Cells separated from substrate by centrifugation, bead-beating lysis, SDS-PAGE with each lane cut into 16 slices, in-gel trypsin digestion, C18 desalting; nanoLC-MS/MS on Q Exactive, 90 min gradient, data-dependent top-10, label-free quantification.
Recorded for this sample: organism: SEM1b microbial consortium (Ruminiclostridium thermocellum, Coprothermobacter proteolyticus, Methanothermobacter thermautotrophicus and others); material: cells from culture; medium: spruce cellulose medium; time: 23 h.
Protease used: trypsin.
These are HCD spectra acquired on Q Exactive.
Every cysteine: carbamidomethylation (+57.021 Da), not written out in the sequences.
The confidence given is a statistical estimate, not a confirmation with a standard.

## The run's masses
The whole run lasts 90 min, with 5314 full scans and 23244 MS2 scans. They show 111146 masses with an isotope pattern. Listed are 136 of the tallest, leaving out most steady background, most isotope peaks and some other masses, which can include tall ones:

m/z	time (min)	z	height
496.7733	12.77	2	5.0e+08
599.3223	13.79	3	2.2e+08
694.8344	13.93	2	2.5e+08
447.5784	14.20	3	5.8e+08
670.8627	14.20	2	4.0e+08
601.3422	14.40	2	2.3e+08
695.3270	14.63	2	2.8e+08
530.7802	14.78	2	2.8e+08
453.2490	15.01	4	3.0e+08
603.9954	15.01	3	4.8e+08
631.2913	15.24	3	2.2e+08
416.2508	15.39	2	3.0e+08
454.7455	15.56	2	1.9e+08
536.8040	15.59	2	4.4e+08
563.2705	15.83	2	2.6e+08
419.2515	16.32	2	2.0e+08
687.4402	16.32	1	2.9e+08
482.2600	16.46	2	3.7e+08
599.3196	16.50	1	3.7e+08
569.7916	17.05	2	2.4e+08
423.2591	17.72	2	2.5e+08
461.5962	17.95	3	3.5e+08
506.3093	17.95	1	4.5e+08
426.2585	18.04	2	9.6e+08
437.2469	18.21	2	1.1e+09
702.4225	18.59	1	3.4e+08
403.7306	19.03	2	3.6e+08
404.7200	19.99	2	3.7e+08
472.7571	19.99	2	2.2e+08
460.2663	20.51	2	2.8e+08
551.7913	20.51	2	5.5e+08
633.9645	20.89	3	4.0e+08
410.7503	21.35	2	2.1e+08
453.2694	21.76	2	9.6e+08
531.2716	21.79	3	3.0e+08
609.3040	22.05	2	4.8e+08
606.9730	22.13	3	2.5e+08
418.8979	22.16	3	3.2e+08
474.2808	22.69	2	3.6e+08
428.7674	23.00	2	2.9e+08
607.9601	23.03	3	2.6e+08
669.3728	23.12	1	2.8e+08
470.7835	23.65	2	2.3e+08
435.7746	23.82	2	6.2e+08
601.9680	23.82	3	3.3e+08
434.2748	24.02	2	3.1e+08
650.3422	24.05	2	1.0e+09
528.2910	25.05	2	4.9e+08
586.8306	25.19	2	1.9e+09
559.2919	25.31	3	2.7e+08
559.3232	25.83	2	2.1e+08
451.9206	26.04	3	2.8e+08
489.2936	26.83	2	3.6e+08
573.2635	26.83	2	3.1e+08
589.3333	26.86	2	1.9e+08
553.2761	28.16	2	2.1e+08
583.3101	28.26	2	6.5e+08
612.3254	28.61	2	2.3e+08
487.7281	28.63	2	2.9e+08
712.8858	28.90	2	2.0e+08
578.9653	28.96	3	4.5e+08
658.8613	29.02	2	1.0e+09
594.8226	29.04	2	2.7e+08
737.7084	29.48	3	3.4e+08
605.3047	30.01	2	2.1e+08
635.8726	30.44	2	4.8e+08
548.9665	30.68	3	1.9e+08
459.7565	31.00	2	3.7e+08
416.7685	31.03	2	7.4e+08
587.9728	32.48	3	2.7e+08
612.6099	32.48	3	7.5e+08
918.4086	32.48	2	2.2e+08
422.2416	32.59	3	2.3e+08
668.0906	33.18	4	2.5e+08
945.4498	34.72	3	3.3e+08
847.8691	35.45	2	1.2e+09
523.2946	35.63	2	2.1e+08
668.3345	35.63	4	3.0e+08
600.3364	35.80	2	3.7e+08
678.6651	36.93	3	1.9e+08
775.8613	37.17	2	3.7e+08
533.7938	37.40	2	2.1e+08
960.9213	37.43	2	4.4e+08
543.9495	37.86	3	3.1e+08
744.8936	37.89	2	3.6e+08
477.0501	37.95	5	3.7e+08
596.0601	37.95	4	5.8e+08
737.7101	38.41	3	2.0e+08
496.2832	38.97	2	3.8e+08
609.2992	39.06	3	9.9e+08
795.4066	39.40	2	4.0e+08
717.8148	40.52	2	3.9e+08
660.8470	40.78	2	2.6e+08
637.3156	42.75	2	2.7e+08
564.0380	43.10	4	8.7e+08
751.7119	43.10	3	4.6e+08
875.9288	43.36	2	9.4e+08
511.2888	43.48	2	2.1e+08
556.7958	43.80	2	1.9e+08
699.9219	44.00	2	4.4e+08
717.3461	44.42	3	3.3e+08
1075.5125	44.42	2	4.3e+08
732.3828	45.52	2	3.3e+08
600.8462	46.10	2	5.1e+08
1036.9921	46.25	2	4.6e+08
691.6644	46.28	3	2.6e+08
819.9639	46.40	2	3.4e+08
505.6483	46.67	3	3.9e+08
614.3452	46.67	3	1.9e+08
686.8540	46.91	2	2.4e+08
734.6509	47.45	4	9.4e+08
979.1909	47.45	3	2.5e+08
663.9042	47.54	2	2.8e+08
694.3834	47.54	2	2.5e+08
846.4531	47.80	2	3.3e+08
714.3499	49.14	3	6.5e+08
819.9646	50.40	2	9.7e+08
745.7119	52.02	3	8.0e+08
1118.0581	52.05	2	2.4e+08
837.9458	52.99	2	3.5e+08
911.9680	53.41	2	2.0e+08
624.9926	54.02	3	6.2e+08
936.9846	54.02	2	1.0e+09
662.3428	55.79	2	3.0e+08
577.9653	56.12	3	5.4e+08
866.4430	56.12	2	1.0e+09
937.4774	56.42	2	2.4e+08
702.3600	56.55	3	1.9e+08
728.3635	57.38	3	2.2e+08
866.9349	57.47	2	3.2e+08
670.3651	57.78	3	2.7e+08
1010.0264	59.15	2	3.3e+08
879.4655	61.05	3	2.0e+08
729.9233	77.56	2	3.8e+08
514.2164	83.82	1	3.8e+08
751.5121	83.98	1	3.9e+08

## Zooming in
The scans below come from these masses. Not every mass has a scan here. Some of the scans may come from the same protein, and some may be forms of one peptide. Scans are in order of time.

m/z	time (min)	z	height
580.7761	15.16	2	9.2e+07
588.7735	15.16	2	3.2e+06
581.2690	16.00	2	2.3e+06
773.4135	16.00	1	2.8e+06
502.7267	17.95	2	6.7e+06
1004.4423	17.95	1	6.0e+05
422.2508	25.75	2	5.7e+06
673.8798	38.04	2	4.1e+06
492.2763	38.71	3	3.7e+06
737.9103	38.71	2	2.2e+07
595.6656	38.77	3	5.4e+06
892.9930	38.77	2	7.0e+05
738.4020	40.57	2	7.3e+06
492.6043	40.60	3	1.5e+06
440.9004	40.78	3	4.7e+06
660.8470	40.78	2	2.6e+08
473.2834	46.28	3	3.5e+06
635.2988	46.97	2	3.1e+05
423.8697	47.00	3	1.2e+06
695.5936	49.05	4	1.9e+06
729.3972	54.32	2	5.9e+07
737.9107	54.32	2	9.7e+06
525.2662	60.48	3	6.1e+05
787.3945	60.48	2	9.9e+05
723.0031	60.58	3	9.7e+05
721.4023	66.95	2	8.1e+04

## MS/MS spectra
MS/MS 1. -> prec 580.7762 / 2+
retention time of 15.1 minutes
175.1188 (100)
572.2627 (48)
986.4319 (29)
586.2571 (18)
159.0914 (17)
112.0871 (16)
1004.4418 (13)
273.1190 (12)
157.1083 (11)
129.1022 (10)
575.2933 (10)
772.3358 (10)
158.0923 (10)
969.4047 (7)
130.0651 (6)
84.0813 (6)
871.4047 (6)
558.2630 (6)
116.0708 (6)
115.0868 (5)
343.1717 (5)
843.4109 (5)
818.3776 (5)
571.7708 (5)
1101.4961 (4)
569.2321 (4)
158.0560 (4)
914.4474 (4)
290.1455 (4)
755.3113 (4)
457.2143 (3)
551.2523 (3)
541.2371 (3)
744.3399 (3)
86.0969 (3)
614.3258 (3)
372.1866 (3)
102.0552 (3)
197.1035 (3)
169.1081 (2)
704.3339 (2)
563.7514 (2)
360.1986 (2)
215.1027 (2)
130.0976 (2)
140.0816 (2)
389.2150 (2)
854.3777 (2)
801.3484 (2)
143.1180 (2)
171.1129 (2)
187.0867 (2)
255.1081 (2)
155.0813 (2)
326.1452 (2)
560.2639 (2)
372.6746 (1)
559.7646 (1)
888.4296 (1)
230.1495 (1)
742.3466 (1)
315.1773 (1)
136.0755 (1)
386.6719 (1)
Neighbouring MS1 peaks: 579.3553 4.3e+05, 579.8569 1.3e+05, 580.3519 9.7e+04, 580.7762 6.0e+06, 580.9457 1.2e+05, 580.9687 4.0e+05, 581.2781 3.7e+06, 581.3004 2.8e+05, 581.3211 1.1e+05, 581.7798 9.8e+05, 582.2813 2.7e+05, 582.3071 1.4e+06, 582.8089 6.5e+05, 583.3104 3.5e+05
Proposed peptide: RGENEWVDR [99%]
Source protein: Elongation factor Tu (tuf, B5Y989, Coprothermobacter proteolyticus)
What each peak is: imm(E) 102.0552, imm(R-NH3) 112.0871, y1-H2O 157.1083, y1-NH3 158.0923, imm(W) 159.0914, y1 175.1188, b2-NH3 197.1035, VD internal 215.1027, y2-NH3 273.1190, y2 290.1455, a3 315.1773, b3-NH3 326.1452, b3 343.1717, y3-NH3 372.1866, b6^2 386.6719, y3 389.2150, b4 457.2143, y4-NH3 558.2630, b5-NH3 569.2321, p-H2O^2 571.7708, p-NH3^2 572.2627, y4 575.2933, b5 586.2571, y5 704.3339, a6 744.3399, b6-NH3 755.3113, b6 772.3358, y6-NH3 801.3484, y6 818.3776, a7 843.4109, b7-NH3 854.3777, b7 871.4047, b8-NH3 969.4047, b8 986.4319, y8 1004.4418

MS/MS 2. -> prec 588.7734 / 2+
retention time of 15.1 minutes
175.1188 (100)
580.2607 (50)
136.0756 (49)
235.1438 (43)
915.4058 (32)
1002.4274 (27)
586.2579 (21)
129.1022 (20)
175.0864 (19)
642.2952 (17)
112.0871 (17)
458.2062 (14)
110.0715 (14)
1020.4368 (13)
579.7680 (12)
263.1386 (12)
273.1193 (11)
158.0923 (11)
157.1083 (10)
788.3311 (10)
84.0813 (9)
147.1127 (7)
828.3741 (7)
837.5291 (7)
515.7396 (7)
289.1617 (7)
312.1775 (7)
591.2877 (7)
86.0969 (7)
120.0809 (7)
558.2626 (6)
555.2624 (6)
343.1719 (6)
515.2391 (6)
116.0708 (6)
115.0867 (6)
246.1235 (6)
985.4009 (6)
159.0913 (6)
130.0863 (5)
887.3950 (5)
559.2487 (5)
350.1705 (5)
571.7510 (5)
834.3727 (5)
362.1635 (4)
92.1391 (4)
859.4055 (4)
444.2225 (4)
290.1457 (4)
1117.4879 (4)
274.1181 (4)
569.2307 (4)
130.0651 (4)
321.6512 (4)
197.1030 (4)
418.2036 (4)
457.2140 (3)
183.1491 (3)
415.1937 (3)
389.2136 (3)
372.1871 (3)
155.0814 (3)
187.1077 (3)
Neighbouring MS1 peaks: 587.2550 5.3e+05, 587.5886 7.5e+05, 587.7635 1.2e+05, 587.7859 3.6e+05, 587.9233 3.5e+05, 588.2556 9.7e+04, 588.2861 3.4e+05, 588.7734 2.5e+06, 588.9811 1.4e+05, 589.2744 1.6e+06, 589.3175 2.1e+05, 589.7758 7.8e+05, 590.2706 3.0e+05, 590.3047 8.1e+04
Relative to scan 1, the neutral mass is about 15.99 Da heavier. Recurring here: scan 1's b3, b4, b5, y1, y2 and y3. Moved by the same mass: scan 1's b6 to 788.3311, b7 to 887.3950, b8 to 1002.4274, y4 to 591.2877, y6 to 834.3727.
Proposed peptide: RGENEW[Oxidation]VDR [90%]
Source protein: Elongation factor Tu (tuf, B5Y989, Coprothermobacter proteolyticus)
What each peak is: imm(R-NH3) 112.0871, y1-H2O 157.1083, y1-NH3 158.0923, imm(W) 159.0913, y1 175.1188, b2-NH3 197.1030, y2-NH3 273.1193, y2 290.1457, b3 343.1719, y3-NH3 372.1871, y3 389.2136, b4 457.2140, a5 558.2626, b5-NH3 569.2307, p-H2O^2 579.7680, p-NH3^2 580.2607, b5 586.2579, y4 591.2877, b6 788.3311, y6 834.3727, a7 859.4055, b7 887.3950, b8-NH3 985.4009, b8 1002.4274, y8 1020.4368

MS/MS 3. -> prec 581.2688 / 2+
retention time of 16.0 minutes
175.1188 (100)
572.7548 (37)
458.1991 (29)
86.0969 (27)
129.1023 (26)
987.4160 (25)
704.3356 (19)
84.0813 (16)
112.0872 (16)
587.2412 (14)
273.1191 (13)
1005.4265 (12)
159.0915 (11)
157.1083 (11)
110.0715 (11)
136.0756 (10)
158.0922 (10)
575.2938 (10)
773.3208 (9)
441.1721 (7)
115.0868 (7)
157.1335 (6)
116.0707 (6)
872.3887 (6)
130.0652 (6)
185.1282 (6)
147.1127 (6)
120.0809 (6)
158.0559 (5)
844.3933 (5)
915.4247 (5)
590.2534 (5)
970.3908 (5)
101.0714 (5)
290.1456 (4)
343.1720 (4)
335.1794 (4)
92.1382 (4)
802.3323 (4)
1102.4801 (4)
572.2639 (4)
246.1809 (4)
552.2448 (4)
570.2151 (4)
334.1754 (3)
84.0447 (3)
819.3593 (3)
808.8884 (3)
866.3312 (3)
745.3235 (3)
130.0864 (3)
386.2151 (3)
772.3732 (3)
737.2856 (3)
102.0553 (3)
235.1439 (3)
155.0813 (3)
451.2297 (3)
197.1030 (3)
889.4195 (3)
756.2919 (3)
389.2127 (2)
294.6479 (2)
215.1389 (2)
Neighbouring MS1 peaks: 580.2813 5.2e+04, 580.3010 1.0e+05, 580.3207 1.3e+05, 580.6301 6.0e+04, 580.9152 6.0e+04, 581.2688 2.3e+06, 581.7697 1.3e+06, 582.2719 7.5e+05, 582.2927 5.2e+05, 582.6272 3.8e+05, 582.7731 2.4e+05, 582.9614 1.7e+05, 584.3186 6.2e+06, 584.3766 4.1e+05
Relative to scan 1, the neutral mass is about 0.99 Da heavier. Recurring here: that scan's b3, y1, y2, y3, y4 and y5. Moved by the same mass: scan 1's b4 to 458.1991, b5 to 587.2412, b6 to 773.3208, b7 to 872.3887, b8 to 987.4160.
Proposed peptide: RGEN[Deamidated]EWVDR [99%]
Source protein: Elongation factor Tu (tuf, B5Y989, Coprothermobacter proteolyticus)
What each peak is: imm(E-H2O) 84.0447, imm(E) 102.0553, imm(R-NH3) 112.0872, y1-H2O 157.1083, y1-NH3 158.0922, imm(W) 159.0915, y1 175.1188, b2-NH3 197.1030, y2-NH3 273.1191, y2 290.1456, b3 343.1720, y3 389.2127, b4-NH3 441.1721, b4 458.1991, b5-NH3 570.2151, p-H2O^2 572.2639, p-NH3^2 572.7548, y4 575.2938, b5 587.2412, y5 704.3356, a6 745.3235, b6-NH3 756.2919, b6 773.3208, y6-NH3 802.3323, y6 819.3593, a7 844.3933, b7 872.3887, b8-NH3 970.3908, b8 987.4160, y8 1005.4265

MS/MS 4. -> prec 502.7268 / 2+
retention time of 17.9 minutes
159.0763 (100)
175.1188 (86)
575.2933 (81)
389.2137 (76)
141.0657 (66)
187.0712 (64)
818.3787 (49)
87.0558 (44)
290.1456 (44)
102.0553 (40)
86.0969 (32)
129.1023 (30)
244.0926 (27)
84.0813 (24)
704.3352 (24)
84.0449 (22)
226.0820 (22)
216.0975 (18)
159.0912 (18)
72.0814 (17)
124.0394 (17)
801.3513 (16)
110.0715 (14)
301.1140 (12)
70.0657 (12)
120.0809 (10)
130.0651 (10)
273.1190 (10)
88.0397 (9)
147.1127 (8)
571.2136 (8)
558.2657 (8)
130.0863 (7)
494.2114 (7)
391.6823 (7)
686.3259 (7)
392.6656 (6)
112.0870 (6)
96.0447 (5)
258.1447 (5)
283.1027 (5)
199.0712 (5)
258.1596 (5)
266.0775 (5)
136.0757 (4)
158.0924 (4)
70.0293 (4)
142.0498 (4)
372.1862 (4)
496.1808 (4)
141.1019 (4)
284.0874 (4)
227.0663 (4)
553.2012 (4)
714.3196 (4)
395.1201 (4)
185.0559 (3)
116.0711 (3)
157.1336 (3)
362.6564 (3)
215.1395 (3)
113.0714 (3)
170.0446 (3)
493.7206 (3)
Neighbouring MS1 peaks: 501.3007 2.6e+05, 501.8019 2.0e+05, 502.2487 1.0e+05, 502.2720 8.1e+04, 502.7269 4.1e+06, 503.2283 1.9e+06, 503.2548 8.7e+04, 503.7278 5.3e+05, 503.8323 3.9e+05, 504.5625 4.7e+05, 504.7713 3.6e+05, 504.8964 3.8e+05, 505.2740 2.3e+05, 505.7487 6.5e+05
Compared with scan 1, this peptide measures about 156.10 Da lighter. The peaks in common include that scan's y1, y2, y3, y4, y5 and y6. Moved by the same mass: scan 1's b3 to 187.0712 (b2 here), b4 to 301.1140 (b3 here).
Proposed peptide: GENEWVDR [99%]
Source protein: Elongation factor Tu (tuf, B5Y989, Coprothermobacter proteolyticus)
What each peak is: imm(V) 72.0814, imm(E-H2O) 84.0449, imm(N) 87.0558, imm(D) 88.0397, imm(E) 102.0553, imm(R-NH3) 112.0870, y1-NH3 158.0924, a2 159.0763, imm(W) 159.0912, y1 175.1188, b2 187.0712, EN-CO internal 216.0975, EN-H2O internal 226.0820, EN internal 244.0926, a3 273.1190, b3-H2O 283.1027, b3-NH3 284.0874, y2 290.1456, b3 301.1140, y3-NH3 372.1862, y3 389.2137, p-H2O^2 493.7206, p-NH3^2 494.2114, y4-NH3 558.2657, y4 575.2933, y5-H2O 686.3259, y5 704.3352, y6-NH3 801.3513, y6 818.3787

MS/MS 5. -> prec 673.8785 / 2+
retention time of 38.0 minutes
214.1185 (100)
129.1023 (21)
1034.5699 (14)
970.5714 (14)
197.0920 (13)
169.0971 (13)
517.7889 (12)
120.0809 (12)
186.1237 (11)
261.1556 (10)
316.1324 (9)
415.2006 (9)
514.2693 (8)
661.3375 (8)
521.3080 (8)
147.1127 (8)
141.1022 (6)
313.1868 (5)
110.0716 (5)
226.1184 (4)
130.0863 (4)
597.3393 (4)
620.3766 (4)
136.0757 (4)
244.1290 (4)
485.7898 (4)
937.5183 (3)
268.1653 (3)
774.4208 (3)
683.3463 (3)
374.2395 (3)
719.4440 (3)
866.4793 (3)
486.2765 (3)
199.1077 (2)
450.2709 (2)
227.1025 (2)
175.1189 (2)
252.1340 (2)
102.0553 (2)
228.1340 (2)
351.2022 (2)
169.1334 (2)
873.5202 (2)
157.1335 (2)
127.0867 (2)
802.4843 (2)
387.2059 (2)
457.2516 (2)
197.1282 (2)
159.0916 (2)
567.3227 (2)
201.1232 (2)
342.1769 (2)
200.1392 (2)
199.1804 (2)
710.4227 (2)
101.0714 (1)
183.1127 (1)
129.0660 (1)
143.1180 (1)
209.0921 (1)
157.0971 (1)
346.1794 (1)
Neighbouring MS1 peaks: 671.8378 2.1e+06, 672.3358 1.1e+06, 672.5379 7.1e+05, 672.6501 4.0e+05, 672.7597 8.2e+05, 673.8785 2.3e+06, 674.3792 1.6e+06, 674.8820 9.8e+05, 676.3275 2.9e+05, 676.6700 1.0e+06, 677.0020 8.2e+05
Proposed peptide: VNVPAM[Oxidation]VVFINK [99%]
Source protein: Elongation factor Tu (tuf, B5Y989, Coprothermobacter proteolyticus)
What each peak is: imm(F) 120.0809, y1-H2O 129.1023, y1-NH3 130.0863, PA-CO internal 141.1022, y1 147.1127, PA internal 169.0971, VP-CO internal 169.1334, a2 186.1237, b2-NH3 197.0920, VP internal 197.1282, IN-CO internal 200.1392, b2 214.1185, IN internal 228.1340, y2-NH3 244.1290, y2 261.1556, VPA internal 268.1653, b3 313.1868, PAM[Oxidation] internal 316.1324, M[Oxidation]VV internal 346.1794, y3 374.2395, VPAM[Oxidation] internal 415.2006, y9-CH4SO^2 485.7898, PAM[Oxidation]VV internal 514.2693, y9^2 517.7889, y4 521.3080, y10^2 567.3227, y5 620.3766, PAM[Oxidation]VVF internal 661.3375, y6 719.4440, y7-CH4SO 802.4843, y7 866.4793, y8-CH4SO 873.5202, y8 937.5183, y9-CH4SO 970.5714, y9 1034.5699

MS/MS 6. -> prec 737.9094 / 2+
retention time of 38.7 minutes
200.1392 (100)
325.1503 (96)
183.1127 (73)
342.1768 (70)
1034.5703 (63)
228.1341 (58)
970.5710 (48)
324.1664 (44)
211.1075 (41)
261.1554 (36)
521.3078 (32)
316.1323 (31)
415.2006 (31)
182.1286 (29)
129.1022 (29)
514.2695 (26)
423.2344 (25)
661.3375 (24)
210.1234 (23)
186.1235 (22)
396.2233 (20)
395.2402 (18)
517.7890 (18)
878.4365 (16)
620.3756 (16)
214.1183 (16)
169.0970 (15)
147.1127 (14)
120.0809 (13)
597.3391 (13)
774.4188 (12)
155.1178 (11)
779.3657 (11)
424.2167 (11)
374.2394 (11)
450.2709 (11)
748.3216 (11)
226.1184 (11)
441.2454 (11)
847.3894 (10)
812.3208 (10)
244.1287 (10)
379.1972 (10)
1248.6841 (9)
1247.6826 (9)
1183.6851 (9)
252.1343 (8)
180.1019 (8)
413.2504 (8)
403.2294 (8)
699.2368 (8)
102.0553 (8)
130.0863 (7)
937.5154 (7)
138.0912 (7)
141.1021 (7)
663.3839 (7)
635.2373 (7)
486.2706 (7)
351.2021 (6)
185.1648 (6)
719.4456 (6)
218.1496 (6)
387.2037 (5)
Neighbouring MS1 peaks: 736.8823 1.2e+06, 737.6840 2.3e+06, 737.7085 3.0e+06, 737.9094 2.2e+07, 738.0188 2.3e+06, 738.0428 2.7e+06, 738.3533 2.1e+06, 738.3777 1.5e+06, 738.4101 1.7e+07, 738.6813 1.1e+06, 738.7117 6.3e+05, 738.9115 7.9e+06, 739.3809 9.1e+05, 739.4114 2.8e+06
Relative to scan 5, the neutral mass is about 128.06 Da heavier. Shared peaks include that scan's y2, y3, y4, y5, y6, y8, y9 and y9^2. Shifted by that mass: that scan's b2 to 342.1768 (b3 here), b3 to 441.2454 (b4 here).
Proposed peptide: QVNVPAM[Oxidation]VVFINK [99%]
Source protein: Elongation factor Tu (tuf, B5Y989, Coprothermobacter proteolyticus)
What each peak is: imm(F) 120.0809, y1-H2O 129.1022, y1-NH3 130.0863, PA-CO internal 141.1021, y1 147.1127, PA internal 169.0970, VN-CO internal 186.1235, a2 200.1392, b2-H2O 210.1234, b2-NH3 211.1075, VN internal 214.1183, b2 228.1341, y2-NH3 244.1287, y2 261.1554, PAM[Oxidation] internal 316.1323, b3-H2O 324.1664, b3-NH3 325.1503, b3 342.1768, y3 374.2394, a4 413.2504, VPAM[Oxidation] internal 415.2006, b4-H2O 423.2344, b4-NH3 424.2167, b4 441.2454, PAM[Oxidation]VV internal 514.2695, y9^2 517.7890, y4 521.3078, y5 620.3756, PAM[Oxidation]VVF internal 661.3375, y6 719.4456, y8 937.5154, y9-CH4SO 970.5710, y9 1034.5703, y11-CH4SO 1183.6851, y11 1247.6826, y11 iso1 1248.6841
Likely co-fragmented peptide: LGEHNIDVLEGNEQFINAAK, charge 3, m/z 737.71; its peaks: y2 218.1496, y4 403.2294, y6 663.3839, b7 779.3657, b8 878.4365

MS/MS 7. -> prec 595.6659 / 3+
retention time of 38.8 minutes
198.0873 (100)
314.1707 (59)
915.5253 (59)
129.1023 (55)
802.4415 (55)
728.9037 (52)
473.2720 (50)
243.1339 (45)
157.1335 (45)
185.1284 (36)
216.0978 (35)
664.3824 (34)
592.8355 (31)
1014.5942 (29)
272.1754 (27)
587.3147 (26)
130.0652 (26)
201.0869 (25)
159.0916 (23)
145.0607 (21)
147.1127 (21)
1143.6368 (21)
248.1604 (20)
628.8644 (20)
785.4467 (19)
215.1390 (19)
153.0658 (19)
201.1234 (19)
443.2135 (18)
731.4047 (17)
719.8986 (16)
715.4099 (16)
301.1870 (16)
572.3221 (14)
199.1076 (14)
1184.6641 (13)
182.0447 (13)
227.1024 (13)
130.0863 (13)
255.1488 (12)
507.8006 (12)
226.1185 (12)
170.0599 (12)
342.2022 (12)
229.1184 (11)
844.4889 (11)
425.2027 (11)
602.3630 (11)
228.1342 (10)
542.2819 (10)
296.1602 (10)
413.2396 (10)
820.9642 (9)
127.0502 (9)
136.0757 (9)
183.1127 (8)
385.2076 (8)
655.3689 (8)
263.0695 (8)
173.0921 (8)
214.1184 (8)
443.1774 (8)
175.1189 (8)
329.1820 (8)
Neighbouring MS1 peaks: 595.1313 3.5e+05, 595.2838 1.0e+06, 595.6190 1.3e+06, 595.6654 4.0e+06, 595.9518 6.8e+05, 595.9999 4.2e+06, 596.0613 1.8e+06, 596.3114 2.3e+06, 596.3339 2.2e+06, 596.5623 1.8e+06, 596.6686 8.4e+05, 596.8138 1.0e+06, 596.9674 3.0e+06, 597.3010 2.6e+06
Proposed peptide: GSALEALEVLSKNPQTK [99%]
Source protein: Elongation factor Tu (tuf, B5Y989, Coprothermobacter proteolyticus)
What each peak is: b2-H2O 127.0502, y1-H2O 129.1023, y1-NH3 130.0863, b2 145.0607, y1 147.1127, AL-CO internal 157.1335, EA-CO internal 173.0921, LS-H2O internal 183.1127, AL internal 185.1284, b3-H2O 198.0873, EA internal 201.0869, LS internal 201.1234, LE-CO internal 215.1390, b3 216.0978, PQ internal 226.1185, y4-H2O^2 228.1342, EV internal 229.1184, LE internal 243.1339, y2 248.1604, ALE-H2O internal 296.1602, a4 301.1870, ALE internal 314.1707, b4 329.1820, LEV internal 342.2022, ALEA internal 385.2076, ALEV internal 413.2396, EALE internal 443.2135, y4 473.2720, y9^2 507.8006, y10^2 572.3221, y5 587.3147, y11^2 628.8644, y12^2 664.3824, y6 715.4099, y13-H2O^2 719.8986, y13^2 728.9037, y14^2 785.4467, y7 802.4415, y15^2 820.9642, y8 915.5253, y9 1014.5942, y10 1143.6368

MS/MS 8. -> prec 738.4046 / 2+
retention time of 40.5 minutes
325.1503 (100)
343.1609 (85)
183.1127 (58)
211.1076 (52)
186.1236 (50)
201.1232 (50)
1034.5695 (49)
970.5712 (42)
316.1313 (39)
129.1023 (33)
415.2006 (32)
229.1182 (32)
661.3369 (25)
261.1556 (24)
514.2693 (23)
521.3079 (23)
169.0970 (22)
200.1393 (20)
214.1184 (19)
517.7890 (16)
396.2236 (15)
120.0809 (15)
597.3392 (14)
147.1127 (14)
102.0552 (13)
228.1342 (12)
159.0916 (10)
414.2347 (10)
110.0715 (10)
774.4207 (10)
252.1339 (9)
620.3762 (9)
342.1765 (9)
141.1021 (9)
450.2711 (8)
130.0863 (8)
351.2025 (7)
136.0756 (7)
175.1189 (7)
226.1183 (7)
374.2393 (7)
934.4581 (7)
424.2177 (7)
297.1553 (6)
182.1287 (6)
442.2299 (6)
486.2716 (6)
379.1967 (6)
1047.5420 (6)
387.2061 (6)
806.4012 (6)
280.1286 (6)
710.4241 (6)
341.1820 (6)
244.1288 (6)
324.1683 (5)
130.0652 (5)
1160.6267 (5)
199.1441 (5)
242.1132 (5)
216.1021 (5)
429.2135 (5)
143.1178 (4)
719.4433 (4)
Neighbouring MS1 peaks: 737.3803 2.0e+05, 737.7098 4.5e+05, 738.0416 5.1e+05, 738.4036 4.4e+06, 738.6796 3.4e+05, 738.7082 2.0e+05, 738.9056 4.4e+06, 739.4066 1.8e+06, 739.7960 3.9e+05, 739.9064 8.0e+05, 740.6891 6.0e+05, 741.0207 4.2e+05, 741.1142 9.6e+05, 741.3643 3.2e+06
Against scan 6, the neutral mass is about 0.99 Da heavier. The peaks in common include scan 6's y1, y2, y3, y4, y5, y6, y9 and y9^2. Shifted by that mass: that scan's b2 to 229.1182, b3 to 343.1609, b4 to 442.2299.
Proposed peptide: Q[Deamidated]VNVPAM[Oxidation]VVFINK [95%]
Source protein: Elongation factor Tu (tuf, B5Y989, Coprothermobacter proteolyticus)
What each peak is: a1 102.0552, imm(F) 120.0809, y1-H2O 129.1023, y1-NH3 130.0863, PA-CO internal 141.1021, y1 147.1127, PA internal 169.0970, VN-CO internal 186.1236, VV internal 199.1441, IN-CO internal 200.1393, a2 201.1232, b2-H2O 211.1076, VN internal 214.1184, IN internal 228.1342, b2 229.1182, y2-NH3 244.1288, y2 261.1556, PAM[Oxidation] internal 316.1313, b3-H2O 325.1503, b3 343.1609, y3 374.2393, a4 414.2347, VPAM[Oxidation] internal 415.2006, b4-H2O 424.2177, b4 442.2299, PAM[Oxidation]VV internal 514.2693, y9^2 517.7890, y4 521.3079, y5 620.3762, PAM[Oxidation]VVF internal 661.3369, y6 719.4433, y9-CH4SO 970.5712, y9 1034.5695

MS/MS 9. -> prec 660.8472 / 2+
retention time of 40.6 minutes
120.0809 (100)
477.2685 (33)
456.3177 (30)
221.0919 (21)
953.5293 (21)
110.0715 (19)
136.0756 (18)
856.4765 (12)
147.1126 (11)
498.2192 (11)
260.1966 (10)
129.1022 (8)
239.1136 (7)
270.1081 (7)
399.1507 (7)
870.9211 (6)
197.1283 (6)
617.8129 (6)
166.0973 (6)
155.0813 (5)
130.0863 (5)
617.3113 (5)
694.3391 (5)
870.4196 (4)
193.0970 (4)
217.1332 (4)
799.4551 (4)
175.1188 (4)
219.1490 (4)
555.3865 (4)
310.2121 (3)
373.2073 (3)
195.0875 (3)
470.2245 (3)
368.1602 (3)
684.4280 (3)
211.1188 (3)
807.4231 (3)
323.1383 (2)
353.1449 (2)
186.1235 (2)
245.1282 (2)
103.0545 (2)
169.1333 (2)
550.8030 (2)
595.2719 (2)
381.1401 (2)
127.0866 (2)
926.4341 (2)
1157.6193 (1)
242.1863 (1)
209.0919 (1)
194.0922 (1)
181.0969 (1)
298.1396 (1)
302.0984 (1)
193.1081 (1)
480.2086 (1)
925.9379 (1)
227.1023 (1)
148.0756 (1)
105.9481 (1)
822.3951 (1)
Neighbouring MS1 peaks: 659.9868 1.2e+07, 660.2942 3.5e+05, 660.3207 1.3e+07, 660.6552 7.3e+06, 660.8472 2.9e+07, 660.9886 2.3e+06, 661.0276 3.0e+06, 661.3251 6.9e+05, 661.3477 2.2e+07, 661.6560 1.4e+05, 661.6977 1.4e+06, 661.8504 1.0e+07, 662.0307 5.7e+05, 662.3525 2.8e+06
Proposed peptide: YGFPGDEVPVIK [99%]
Source protein: Elongation factor Tu (tuf, B5Y989, Coprothermobacter proteolyticus)
What each peak is: imm(F) 120.0809, PG-CO internal 127.0866, y1-H2O 129.1022, y1-NH3 130.0863, imm(Y) 136.0756, y1 147.1126, PG internal 155.0813, VP-CO internal 169.1333, a2 193.0970, VP internal 197.1283, FP-CO internal 217.1332, b2 221.0919, y2-H2O 242.1863, FP internal 245.1282, y2 260.1966, PGD internal 270.1081, GDE internal 302.0984, PVI internal 310.2121, b3 368.1602, PGDE internal 399.1507, y4 456.3177, y9^2 477.2685, PGDEV internal 498.2192, y10^2 550.8030, y5 555.3865, PGDEVP internal 595.2719, y6 684.4280, y7 799.4551, y8 856.4765, y9 953.5293, y11 1157.6193

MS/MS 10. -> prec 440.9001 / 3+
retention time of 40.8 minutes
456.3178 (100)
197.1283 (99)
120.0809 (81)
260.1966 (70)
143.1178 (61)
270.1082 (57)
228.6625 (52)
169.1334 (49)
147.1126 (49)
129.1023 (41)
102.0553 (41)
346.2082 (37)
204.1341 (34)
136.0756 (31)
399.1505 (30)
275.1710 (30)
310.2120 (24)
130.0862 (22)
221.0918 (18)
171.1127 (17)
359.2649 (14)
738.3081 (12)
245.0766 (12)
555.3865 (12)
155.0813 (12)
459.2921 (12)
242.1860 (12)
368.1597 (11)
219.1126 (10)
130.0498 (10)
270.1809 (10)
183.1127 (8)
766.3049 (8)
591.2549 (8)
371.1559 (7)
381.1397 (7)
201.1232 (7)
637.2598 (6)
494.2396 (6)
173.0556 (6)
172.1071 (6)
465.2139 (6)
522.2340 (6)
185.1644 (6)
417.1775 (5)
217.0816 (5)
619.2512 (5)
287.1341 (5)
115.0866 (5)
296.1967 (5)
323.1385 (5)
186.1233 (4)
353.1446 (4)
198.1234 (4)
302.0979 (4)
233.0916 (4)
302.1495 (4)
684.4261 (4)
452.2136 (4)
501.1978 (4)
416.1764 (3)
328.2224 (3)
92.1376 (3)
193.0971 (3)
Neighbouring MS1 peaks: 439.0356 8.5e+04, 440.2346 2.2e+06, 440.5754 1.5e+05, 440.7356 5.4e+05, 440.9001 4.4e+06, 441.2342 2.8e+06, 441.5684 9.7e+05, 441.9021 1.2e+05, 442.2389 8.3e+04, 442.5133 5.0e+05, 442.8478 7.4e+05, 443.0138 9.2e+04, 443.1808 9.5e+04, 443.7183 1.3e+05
Same neutral mass as scan 9, in a different charge state and at about the same time. The peaks in common include that scan's b2, b3, y1, y2, y4, y5 and y6.
Proposed peptide: YGFPGDEVPVIK [99%]
Source protein: Elongation factor Tu (tuf, B5Y989, Coprothermobacter proteolyticus)
What each peak is: imm(E) 102.0553, imm(F) 120.0809, y1-H2O 129.1023, y1-NH3 130.0862, imm(Y) 136.0756, y1 147.1126, PG internal 155.0813, VP-CO internal 169.1334, GD internal 173.0556, a2 193.0971, VP internal 197.1283, DE-CO internal 217.0816, b2 221.0918, y4^2 228.6625, y2-H2O 242.1860, DE internal 245.0766, y2 260.1966, PGD internal 270.1082, VPV internal 296.1967, GDE internal 302.0979, GFP internal 302.1495, PVI internal 310.2120, y3 359.2649, b3 368.1597, PGDE internal 399.1505, FPGD internal 417.1775, y4 456.3178, b4 465.2139, a5 494.2396, b5 522.2340, y5 555.3865, b6-H2O 619.2512, b6 637.2598, y6 684.4261, a7 738.3081, b7 766.3049

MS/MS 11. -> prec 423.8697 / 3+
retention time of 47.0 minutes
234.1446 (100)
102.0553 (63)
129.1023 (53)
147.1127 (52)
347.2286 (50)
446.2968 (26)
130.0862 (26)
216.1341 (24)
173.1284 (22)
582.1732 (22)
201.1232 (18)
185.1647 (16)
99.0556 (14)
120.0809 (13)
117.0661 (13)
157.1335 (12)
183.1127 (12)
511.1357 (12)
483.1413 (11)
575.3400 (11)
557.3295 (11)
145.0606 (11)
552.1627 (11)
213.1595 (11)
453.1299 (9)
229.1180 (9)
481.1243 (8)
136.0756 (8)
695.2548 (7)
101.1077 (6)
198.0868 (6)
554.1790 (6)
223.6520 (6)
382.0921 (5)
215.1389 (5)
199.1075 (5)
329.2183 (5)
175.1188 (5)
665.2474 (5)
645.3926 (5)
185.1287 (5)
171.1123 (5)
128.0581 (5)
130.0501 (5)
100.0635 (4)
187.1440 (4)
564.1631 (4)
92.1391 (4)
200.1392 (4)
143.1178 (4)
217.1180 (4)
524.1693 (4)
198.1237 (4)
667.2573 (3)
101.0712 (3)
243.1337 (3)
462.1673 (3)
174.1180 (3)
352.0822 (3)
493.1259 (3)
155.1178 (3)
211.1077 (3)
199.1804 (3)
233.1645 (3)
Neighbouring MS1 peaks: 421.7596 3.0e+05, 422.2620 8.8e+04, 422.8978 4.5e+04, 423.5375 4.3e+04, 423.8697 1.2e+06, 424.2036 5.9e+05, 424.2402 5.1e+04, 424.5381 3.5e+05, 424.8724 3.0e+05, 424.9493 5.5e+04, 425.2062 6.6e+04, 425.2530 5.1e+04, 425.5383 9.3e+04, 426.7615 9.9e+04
Proposed peptide: GSALEALEVLSK plus an iron(III) ion in place of three protons (+52.911 Da), site not determined [90%]
Source protein: Elongation factor Tu (tuf, B5Y989, Coprothermobacter proteolyticus)
What each peak is: imm(K) 101.1077, imm(E) 102.0553, a2 117.0661, y1-H2O 129.1023, y1-NH3 130.0862, b2 145.0606, y1 147.1127, AL-CO internal 157.1335, LS-CO internal 173.1284, y3^2 174.1180, LS-H2O internal 183.1127, AL internal 185.1287, VL-CO internal 185.1647, b3-H2O 198.0868, LS internal 201.1232, EV-H2O internal 211.1077, VL internal 213.1595, y4-NH3^2 215.1389, y2-H2O 216.1341, y2-NH3 217.1180, y4^2 223.6520, EV internal 229.1180, y2 234.1446, LE internal 243.1337, y3-H2O 329.2183, y3 347.2286, y4 446.2968, a5 483.1413, b5-H2O 493.1259, b5 511.1357, a6 554.1790, y5-H2O 557.3295, b6-H2O 564.1631, y5 575.3400, b6 582.1732, a7 667.2573, b7 695.2548

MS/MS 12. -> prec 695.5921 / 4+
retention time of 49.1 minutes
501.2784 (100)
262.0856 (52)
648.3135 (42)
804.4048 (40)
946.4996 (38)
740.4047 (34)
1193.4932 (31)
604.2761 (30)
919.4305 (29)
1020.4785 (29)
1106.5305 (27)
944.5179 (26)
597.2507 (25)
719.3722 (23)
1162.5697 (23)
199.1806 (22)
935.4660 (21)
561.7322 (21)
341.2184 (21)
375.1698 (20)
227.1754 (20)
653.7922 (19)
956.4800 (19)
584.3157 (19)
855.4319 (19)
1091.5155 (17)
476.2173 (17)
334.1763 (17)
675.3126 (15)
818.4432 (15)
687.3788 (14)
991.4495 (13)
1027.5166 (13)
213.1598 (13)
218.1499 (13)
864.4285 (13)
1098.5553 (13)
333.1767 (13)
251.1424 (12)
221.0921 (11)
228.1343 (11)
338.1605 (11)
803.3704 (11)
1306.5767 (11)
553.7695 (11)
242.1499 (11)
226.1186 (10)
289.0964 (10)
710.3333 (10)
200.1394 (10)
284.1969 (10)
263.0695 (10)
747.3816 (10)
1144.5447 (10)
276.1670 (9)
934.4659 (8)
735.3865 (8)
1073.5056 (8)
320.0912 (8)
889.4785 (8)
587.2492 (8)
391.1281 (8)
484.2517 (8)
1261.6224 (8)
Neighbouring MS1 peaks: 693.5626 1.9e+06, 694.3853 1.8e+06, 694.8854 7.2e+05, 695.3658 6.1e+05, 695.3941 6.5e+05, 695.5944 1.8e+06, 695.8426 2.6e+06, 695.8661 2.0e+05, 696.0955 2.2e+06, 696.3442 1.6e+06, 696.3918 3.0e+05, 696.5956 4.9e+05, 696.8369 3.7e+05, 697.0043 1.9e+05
Proposed peptide: NMITGAAQM[Dioxidation]DGAILVVAATDGVM[Oxidation]PQTR [25%] / NM[Dioxidation]ITGAAQMDGAILVVAATDGVM[Oxidation]PQTR [15%] / none of these [60%]
Same sequence; the site is what is uncertain.
Source protein: Elongation factor Tu (tuf, B5Y989, Coprothermobacter proteolyticus), if the peptide is right
What each peak is (best match): GAI internal 242.1499, y4^2 251.1424, y2 276.1670, VVAA internal 341.2184, y4-NH3 484.2517, y4 501.2784, y5-CH4SO 584.3157, y5 648.3135, y7-CH4SO 740.4047, y6 747.3816, y7 804.4048, y8-CH4SO 855.4319, y8 919.4305, y9-CH4SO 956.4800, y9 1020.4785, y10-CH4SO 1027.5166, y10-H2O 1073.5056, y10 1091.5155, y11-CH4SO 1098.5553, y11-H2O 1144.5447, b12 1193.4932, y12 1261.6224, b13 1306.5767

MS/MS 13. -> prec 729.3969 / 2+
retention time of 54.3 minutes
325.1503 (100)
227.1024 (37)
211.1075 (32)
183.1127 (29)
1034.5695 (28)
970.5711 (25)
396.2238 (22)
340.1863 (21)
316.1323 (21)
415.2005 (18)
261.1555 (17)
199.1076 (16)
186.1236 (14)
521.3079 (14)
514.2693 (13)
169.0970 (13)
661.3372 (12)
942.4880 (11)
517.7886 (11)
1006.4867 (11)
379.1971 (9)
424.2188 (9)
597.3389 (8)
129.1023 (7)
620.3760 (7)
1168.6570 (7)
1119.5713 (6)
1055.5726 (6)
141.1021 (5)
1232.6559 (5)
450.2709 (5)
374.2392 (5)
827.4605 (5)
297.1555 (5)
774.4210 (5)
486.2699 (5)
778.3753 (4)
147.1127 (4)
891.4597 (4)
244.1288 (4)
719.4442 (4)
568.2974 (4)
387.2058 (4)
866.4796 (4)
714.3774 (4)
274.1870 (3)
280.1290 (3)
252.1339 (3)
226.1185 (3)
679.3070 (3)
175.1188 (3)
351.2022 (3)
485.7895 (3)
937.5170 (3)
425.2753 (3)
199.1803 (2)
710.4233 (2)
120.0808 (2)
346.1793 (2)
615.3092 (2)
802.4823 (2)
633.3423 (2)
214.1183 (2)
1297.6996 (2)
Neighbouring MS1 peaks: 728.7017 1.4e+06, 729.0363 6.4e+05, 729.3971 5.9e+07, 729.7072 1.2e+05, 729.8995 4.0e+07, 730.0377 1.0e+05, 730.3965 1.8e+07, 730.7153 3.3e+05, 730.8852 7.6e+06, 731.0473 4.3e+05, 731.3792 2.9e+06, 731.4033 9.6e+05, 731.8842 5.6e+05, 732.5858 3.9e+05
Compared with scan 6, this peptide measures about 17.03 Da lighter. Shared peaks include scan 6's y2, y3, y4, y5, y6, y8, y9 and y9^2. Moved by the same mass: scan 6's b2 to 211.1075, b3 to 325.1503, b4 to 424.2188.
Proposed peptide: [Gln->pyro-Glu]-QVNVPAM[Oxidation]VVFINK [99%]
Source protein: Elongation factor Tu (tuf, B5Y989, Coprothermobacter proteolyticus)
What each peak is: imm(F) 120.0808, y1-H2O 129.1023, PA-CO internal 141.1021, y1 147.1127, PA internal 169.0970, a2 183.1127, VN-CO internal 186.1236, b2 211.1075, VN internal 214.1183, y2-NH3 244.1288, y2 261.1555, a3 297.1555, PAM[Oxidation] internal 316.1323, b3 325.1503, M[Oxidation]VV internal 346.1793, y3 374.2392, a4 396.2238, VPAM[Oxidation] internal 415.2005, b4 424.2188, y9-CH4SO^2 485.7895, PAM[Oxidation]VV internal 514.2693, y9^2 517.7886, y4 521.3079, y5 620.3760, PAM[Oxidation]VVF internal 661.3372, y6 719.4442, y7-CH4SO 802.4823, y7 866.4796, y8 937.5170, y9-CH4SO 970.5711, y9 1034.5695

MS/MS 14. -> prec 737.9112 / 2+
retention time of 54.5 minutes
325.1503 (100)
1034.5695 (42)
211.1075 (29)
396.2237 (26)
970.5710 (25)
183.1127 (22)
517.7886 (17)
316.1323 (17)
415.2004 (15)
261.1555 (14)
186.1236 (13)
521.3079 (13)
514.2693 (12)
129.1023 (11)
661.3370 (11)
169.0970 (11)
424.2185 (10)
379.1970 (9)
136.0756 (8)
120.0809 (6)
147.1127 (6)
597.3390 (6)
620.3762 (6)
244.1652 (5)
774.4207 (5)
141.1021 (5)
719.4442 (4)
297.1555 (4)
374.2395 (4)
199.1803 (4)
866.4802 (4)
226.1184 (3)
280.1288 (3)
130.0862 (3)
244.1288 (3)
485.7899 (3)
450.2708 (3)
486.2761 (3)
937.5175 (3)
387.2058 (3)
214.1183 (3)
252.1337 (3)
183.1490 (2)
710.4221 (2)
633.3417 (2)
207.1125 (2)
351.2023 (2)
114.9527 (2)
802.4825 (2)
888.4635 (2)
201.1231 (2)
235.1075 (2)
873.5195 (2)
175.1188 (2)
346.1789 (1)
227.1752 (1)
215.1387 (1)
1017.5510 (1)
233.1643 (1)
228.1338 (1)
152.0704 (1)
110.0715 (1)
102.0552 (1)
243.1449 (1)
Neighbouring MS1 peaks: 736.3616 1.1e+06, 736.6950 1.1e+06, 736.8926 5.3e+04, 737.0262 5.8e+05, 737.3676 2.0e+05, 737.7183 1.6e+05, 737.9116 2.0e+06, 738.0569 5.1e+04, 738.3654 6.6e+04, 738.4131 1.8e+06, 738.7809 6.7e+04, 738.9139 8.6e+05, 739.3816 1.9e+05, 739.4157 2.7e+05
Same precursor as scan 6, but 16 min later. Shared peaks include scan 6's y2, y3, y4, y5, y6, y8, y9 and y9^2.
Proposed peptide: QVNVPAM[Oxidation]VVFINK [99%]
Source protein: Elongation factor Tu (tuf, B5Y989, Coprothermobacter proteolyticus)
What each peak is: imm(F) 120.0809, y1-H2O 129.1023, y1-NH3 130.0862, PA-CO internal 141.1021, y1 147.1127, PA internal 169.0970, VN-CO internal 186.1236, b2-NH3 211.1075, VN internal 214.1183, b2 228.1338, y2-H2O 243.1449, y2-NH3 244.1288, y2 261.1555, PAM[Oxidation] internal 316.1323, b3-NH3 325.1503, M[Oxidation]VV internal 346.1789, y3 374.2395, VPAM[Oxidation] internal 415.2004, b4-NH3 424.2185, y9-CH4SO^2 485.7899, PAM[Oxidation]VV internal 514.2693, y9^2 517.7886, y4 521.3079, y5 620.3762, PAM[Oxidation]VVF internal 661.3370, y6 719.4442, y7-CH4SO 802.4825, y7 866.4802, y8-CH4SO 873.5195, y8 937.5175, y9-CH4SO 970.5710, y9-NH3 1017.5510, y9 1034.5695

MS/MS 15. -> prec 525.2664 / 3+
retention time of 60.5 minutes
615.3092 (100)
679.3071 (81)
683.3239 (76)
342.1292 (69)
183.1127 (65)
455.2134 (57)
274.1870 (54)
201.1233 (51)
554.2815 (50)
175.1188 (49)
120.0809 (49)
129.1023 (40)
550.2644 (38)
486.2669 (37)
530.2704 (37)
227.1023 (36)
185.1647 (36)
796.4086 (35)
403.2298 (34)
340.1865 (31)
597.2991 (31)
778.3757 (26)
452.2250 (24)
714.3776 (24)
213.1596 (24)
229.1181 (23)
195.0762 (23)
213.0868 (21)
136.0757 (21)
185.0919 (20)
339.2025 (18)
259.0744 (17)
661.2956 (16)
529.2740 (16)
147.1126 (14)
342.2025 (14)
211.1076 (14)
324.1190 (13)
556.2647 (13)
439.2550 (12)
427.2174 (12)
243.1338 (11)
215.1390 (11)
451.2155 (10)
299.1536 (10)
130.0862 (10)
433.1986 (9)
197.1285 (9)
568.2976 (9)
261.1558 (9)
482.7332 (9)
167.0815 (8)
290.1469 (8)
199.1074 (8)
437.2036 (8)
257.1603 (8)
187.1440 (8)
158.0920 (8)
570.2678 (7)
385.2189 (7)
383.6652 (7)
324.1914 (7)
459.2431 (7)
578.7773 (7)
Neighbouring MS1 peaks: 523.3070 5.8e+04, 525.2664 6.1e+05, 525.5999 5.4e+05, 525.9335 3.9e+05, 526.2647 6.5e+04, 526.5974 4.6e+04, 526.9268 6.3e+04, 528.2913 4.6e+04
Proposed peptide: DPELVELVEM[Oxidation]EVR [99%]
Source protein: Elongation factor Tu (tuf, B5Y989, Coprothermobacter proteolyticus)
What each peak is: y1-NH3 158.0920, y1 175.1188, a2 185.0919, LV-CO internal 185.1647, b2-H2O 195.0762, PE-CO internal 199.1074, VE-CO internal 201.1233, VE-H2O internal 211.1076, b2 213.0868, LV internal 213.1596, EL-CO internal 215.1390, PE internal 227.1023, VE internal 229.1181, EL internal 243.1338, y2-NH3 257.1603, y2 274.1870, b3-H2O 324.1190, ELV-H2O internal 324.1914, PEL internal 340.1865, b3 342.1292, ELV internal 342.2025, y3-H2O 385.2189, y3 403.2298, a4 427.2174, b4-H2O 437.2036, PELV internal 439.2550, b4 455.2134, y4-CH4SO 486.2669, y4 550.2644, b5 554.2815, PELVE internal 568.2976, y5-CH4SO 615.3092, y5-H2O 661.2956, y5 679.3071, b6 683.3239, y6-CH4SO 714.3776, y6 778.3757, b7 796.4086

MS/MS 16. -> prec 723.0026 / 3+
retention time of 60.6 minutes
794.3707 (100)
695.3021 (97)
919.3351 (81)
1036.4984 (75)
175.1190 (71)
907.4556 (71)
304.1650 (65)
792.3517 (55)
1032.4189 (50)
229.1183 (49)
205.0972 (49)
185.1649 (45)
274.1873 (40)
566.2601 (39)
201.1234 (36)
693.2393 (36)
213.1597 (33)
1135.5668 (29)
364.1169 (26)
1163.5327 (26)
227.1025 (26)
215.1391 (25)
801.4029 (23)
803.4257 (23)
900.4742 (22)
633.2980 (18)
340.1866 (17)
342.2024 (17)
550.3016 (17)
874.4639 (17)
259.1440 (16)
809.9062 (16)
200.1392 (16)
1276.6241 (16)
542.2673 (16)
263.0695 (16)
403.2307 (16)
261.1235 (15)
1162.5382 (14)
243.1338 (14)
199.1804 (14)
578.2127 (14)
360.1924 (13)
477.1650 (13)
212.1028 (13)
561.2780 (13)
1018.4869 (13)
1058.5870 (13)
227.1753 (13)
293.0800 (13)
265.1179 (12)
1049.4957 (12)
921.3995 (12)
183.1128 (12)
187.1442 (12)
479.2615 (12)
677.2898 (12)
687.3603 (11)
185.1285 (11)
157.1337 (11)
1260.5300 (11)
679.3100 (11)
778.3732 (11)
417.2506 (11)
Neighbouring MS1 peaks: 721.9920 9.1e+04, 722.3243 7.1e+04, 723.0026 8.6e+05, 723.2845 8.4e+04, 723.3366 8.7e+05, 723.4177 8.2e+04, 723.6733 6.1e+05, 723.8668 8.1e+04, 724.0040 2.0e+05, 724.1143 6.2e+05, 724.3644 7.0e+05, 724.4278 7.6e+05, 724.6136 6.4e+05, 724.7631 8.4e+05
Compared with scan 15, the neutral mass is about 593.21 Da heavier. Shared peaks include scan 15's y1, y2 and y3.
Proposed peptide: TDM[Oxidation]VDDPELVELVEM[Dioxidation]EVR [90%]
Source protein: Elongation factor Tu (tuf, B5Y989, Coprothermobacter proteolyticus)
What each peak is: y1 175.1190, LV-CO internal 185.1649, VE-CO internal 201.1234, LV internal 213.1597, EL-CO internal 215.1391, PE internal 227.1025, VE internal 229.1183, EL internal 243.1338, DM[Oxidation] internal 263.0695, y2 274.1873, EM[Dioxidation] internal 293.0800, PEL internal 340.1866, ELV internal 342.2024, b3 364.1169, y3 403.2307, DM[Oxidation]VD internal 477.1650, y4 566.2601, b5 578.2127, y5-H2O 677.2898, b6 693.2393, y5 695.3021, y6 794.3707, y7 907.4556, b8 919.3351, y8-H2O 1018.4869, b9 1032.4189, y8 1036.4984, y9 1135.5668, b11 1260.5300

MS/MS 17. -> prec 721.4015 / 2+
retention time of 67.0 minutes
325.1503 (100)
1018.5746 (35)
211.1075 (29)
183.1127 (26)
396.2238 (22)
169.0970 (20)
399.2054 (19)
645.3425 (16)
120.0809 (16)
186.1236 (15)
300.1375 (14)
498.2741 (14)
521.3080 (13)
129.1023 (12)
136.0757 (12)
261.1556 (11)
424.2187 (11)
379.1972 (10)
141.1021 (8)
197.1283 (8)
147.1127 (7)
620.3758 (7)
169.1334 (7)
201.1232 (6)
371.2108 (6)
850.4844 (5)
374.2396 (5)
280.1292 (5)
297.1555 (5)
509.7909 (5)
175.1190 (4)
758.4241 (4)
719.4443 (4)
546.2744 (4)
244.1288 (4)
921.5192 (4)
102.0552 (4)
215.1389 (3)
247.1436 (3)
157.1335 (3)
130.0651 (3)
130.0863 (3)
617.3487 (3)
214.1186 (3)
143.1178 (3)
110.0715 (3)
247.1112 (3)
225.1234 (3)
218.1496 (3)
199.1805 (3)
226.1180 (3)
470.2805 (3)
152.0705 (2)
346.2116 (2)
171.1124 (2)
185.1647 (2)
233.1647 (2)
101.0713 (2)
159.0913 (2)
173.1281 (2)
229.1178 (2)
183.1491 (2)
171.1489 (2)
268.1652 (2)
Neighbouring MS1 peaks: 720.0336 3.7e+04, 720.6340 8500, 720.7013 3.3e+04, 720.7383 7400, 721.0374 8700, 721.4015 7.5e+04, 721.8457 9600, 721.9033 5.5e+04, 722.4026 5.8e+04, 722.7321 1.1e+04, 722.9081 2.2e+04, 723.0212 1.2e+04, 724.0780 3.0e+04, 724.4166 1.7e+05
Relative to scan 13, this peptide measures about 15.99 Da lighter. The peaks in common include scan 13's b3, b4, y1, y2, y3, y4, y5 and y6. Shifted by that mass, divided by the ion's charge: scan 13's y7 to 850.4844, y8 to 921.5192, y9 to 1018.5746, y9^2 to 509.7909.
Proposed peptide: [Gln->pyro-Glu]-QVNVPAMVVFINK [99%]
Source protein: Elongation factor Tu (tuf, B5Y989, Coprothermobacter proteolyticus)
What each peak is: imm(Q) 101.0713, imm(F) 120.0809, y1-H2O 129.1023, y1-NH3 130.0863, PA-CO internal 141.1021, y1 147.1127, PA internal 169.0970, VP-CO internal 169.1334, a2 183.1127, VN-CO internal 186.1236, VP internal 197.1283, b2 211.1075, VN internal 214.1186, y2-NH3 244.1288, VF internal 247.1436, y2 261.1556, VPA internal 268.1652, a3 297.1555, PAM internal 300.1375, b3 325.1503, VVF internal 346.2116, y3 374.2396, a4 396.2238, VPAM internal 399.2054, b4 424.2187, PAMVV internal 498.2741, y9^2 509.7909, y4 521.3080, y5 620.3758, PAMVVF internal 645.3425, y6 719.4443, y7 850.4844, y8 921.5192, y9 1018.5746

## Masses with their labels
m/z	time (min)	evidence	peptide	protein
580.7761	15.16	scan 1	RGENEWVDR	tuf
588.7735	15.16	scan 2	RGENEW[Oxidation]VDR	tuf
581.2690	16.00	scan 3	RGEN[Deamidated]EWVDR	tuf
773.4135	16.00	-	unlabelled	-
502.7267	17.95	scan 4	GENEWVDR	tuf
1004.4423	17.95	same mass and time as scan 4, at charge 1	GENEWVDR	tuf
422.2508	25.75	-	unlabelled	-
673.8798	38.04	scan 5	VNVPAM[Oxidation]VVFINK	tuf
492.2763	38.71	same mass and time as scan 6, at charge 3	QVNVPAM[Oxidation]VVFINK	tuf
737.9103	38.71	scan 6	QVNVPAM[Oxidation]VVFINK	tuf
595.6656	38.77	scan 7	GSALEALEVLSKNPQTK	tuf
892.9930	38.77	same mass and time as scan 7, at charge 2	GSALEALEVLSKNPQTK	tuf
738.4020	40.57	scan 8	Q[Deamidated]VNVPAM[Oxidation]VVFINK	tuf
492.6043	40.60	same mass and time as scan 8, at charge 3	Q[Deamidated]VNVPAM[Oxidation]VVFINK	tuf
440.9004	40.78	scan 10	YGFPGDEVPVIK	tuf
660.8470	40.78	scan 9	YGFPGDEVPVIK	tuf
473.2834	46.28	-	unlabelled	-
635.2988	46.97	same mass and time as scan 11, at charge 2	GSALEALEVLSK plus an iron(III) ion in place of three protons (+52.911 Da), site not determined	tuf
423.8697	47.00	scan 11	GSALEALEVLSK and an iron(III) ion in place of three protons (+52.911 Da), position not fixed by the fragments	tuf
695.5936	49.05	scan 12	NMITGAAQM[Dioxidation]DGAILVVAATDGVM[Oxidation]PQTR (only a guess)	tuf, if the peptide is right
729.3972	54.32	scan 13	[Gln->pyro-Glu]-QVNVPAM[Oxidation]VVFINK	tuf
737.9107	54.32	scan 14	QVNVPAM[Oxidation]VVFINK	tuf
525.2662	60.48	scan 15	DPELVELVEM[Oxidation]EVR	tuf
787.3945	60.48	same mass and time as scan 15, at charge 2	DPELVELVEM[Oxidation]EVR	tuf
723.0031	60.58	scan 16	TDM[Oxidation]VDDPELVELVEM[Dioxidation]EVR	tuf
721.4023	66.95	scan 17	[Gln->pyro-Glu]-QVNVPAMVVFINK	tuf

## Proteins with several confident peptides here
- Scans 1, 2, 3, 4, 5, 6, 7, 8, 9, 10, 11, 13, 14, 15, 16 and 17: 9 peptides of Elongation factor Tu (tuf, B5Y989, Coprothermobacter proteolyticus). These scans cover residues 125-155 and 161-198 of its 405 residues. Scan 12 may belong here too.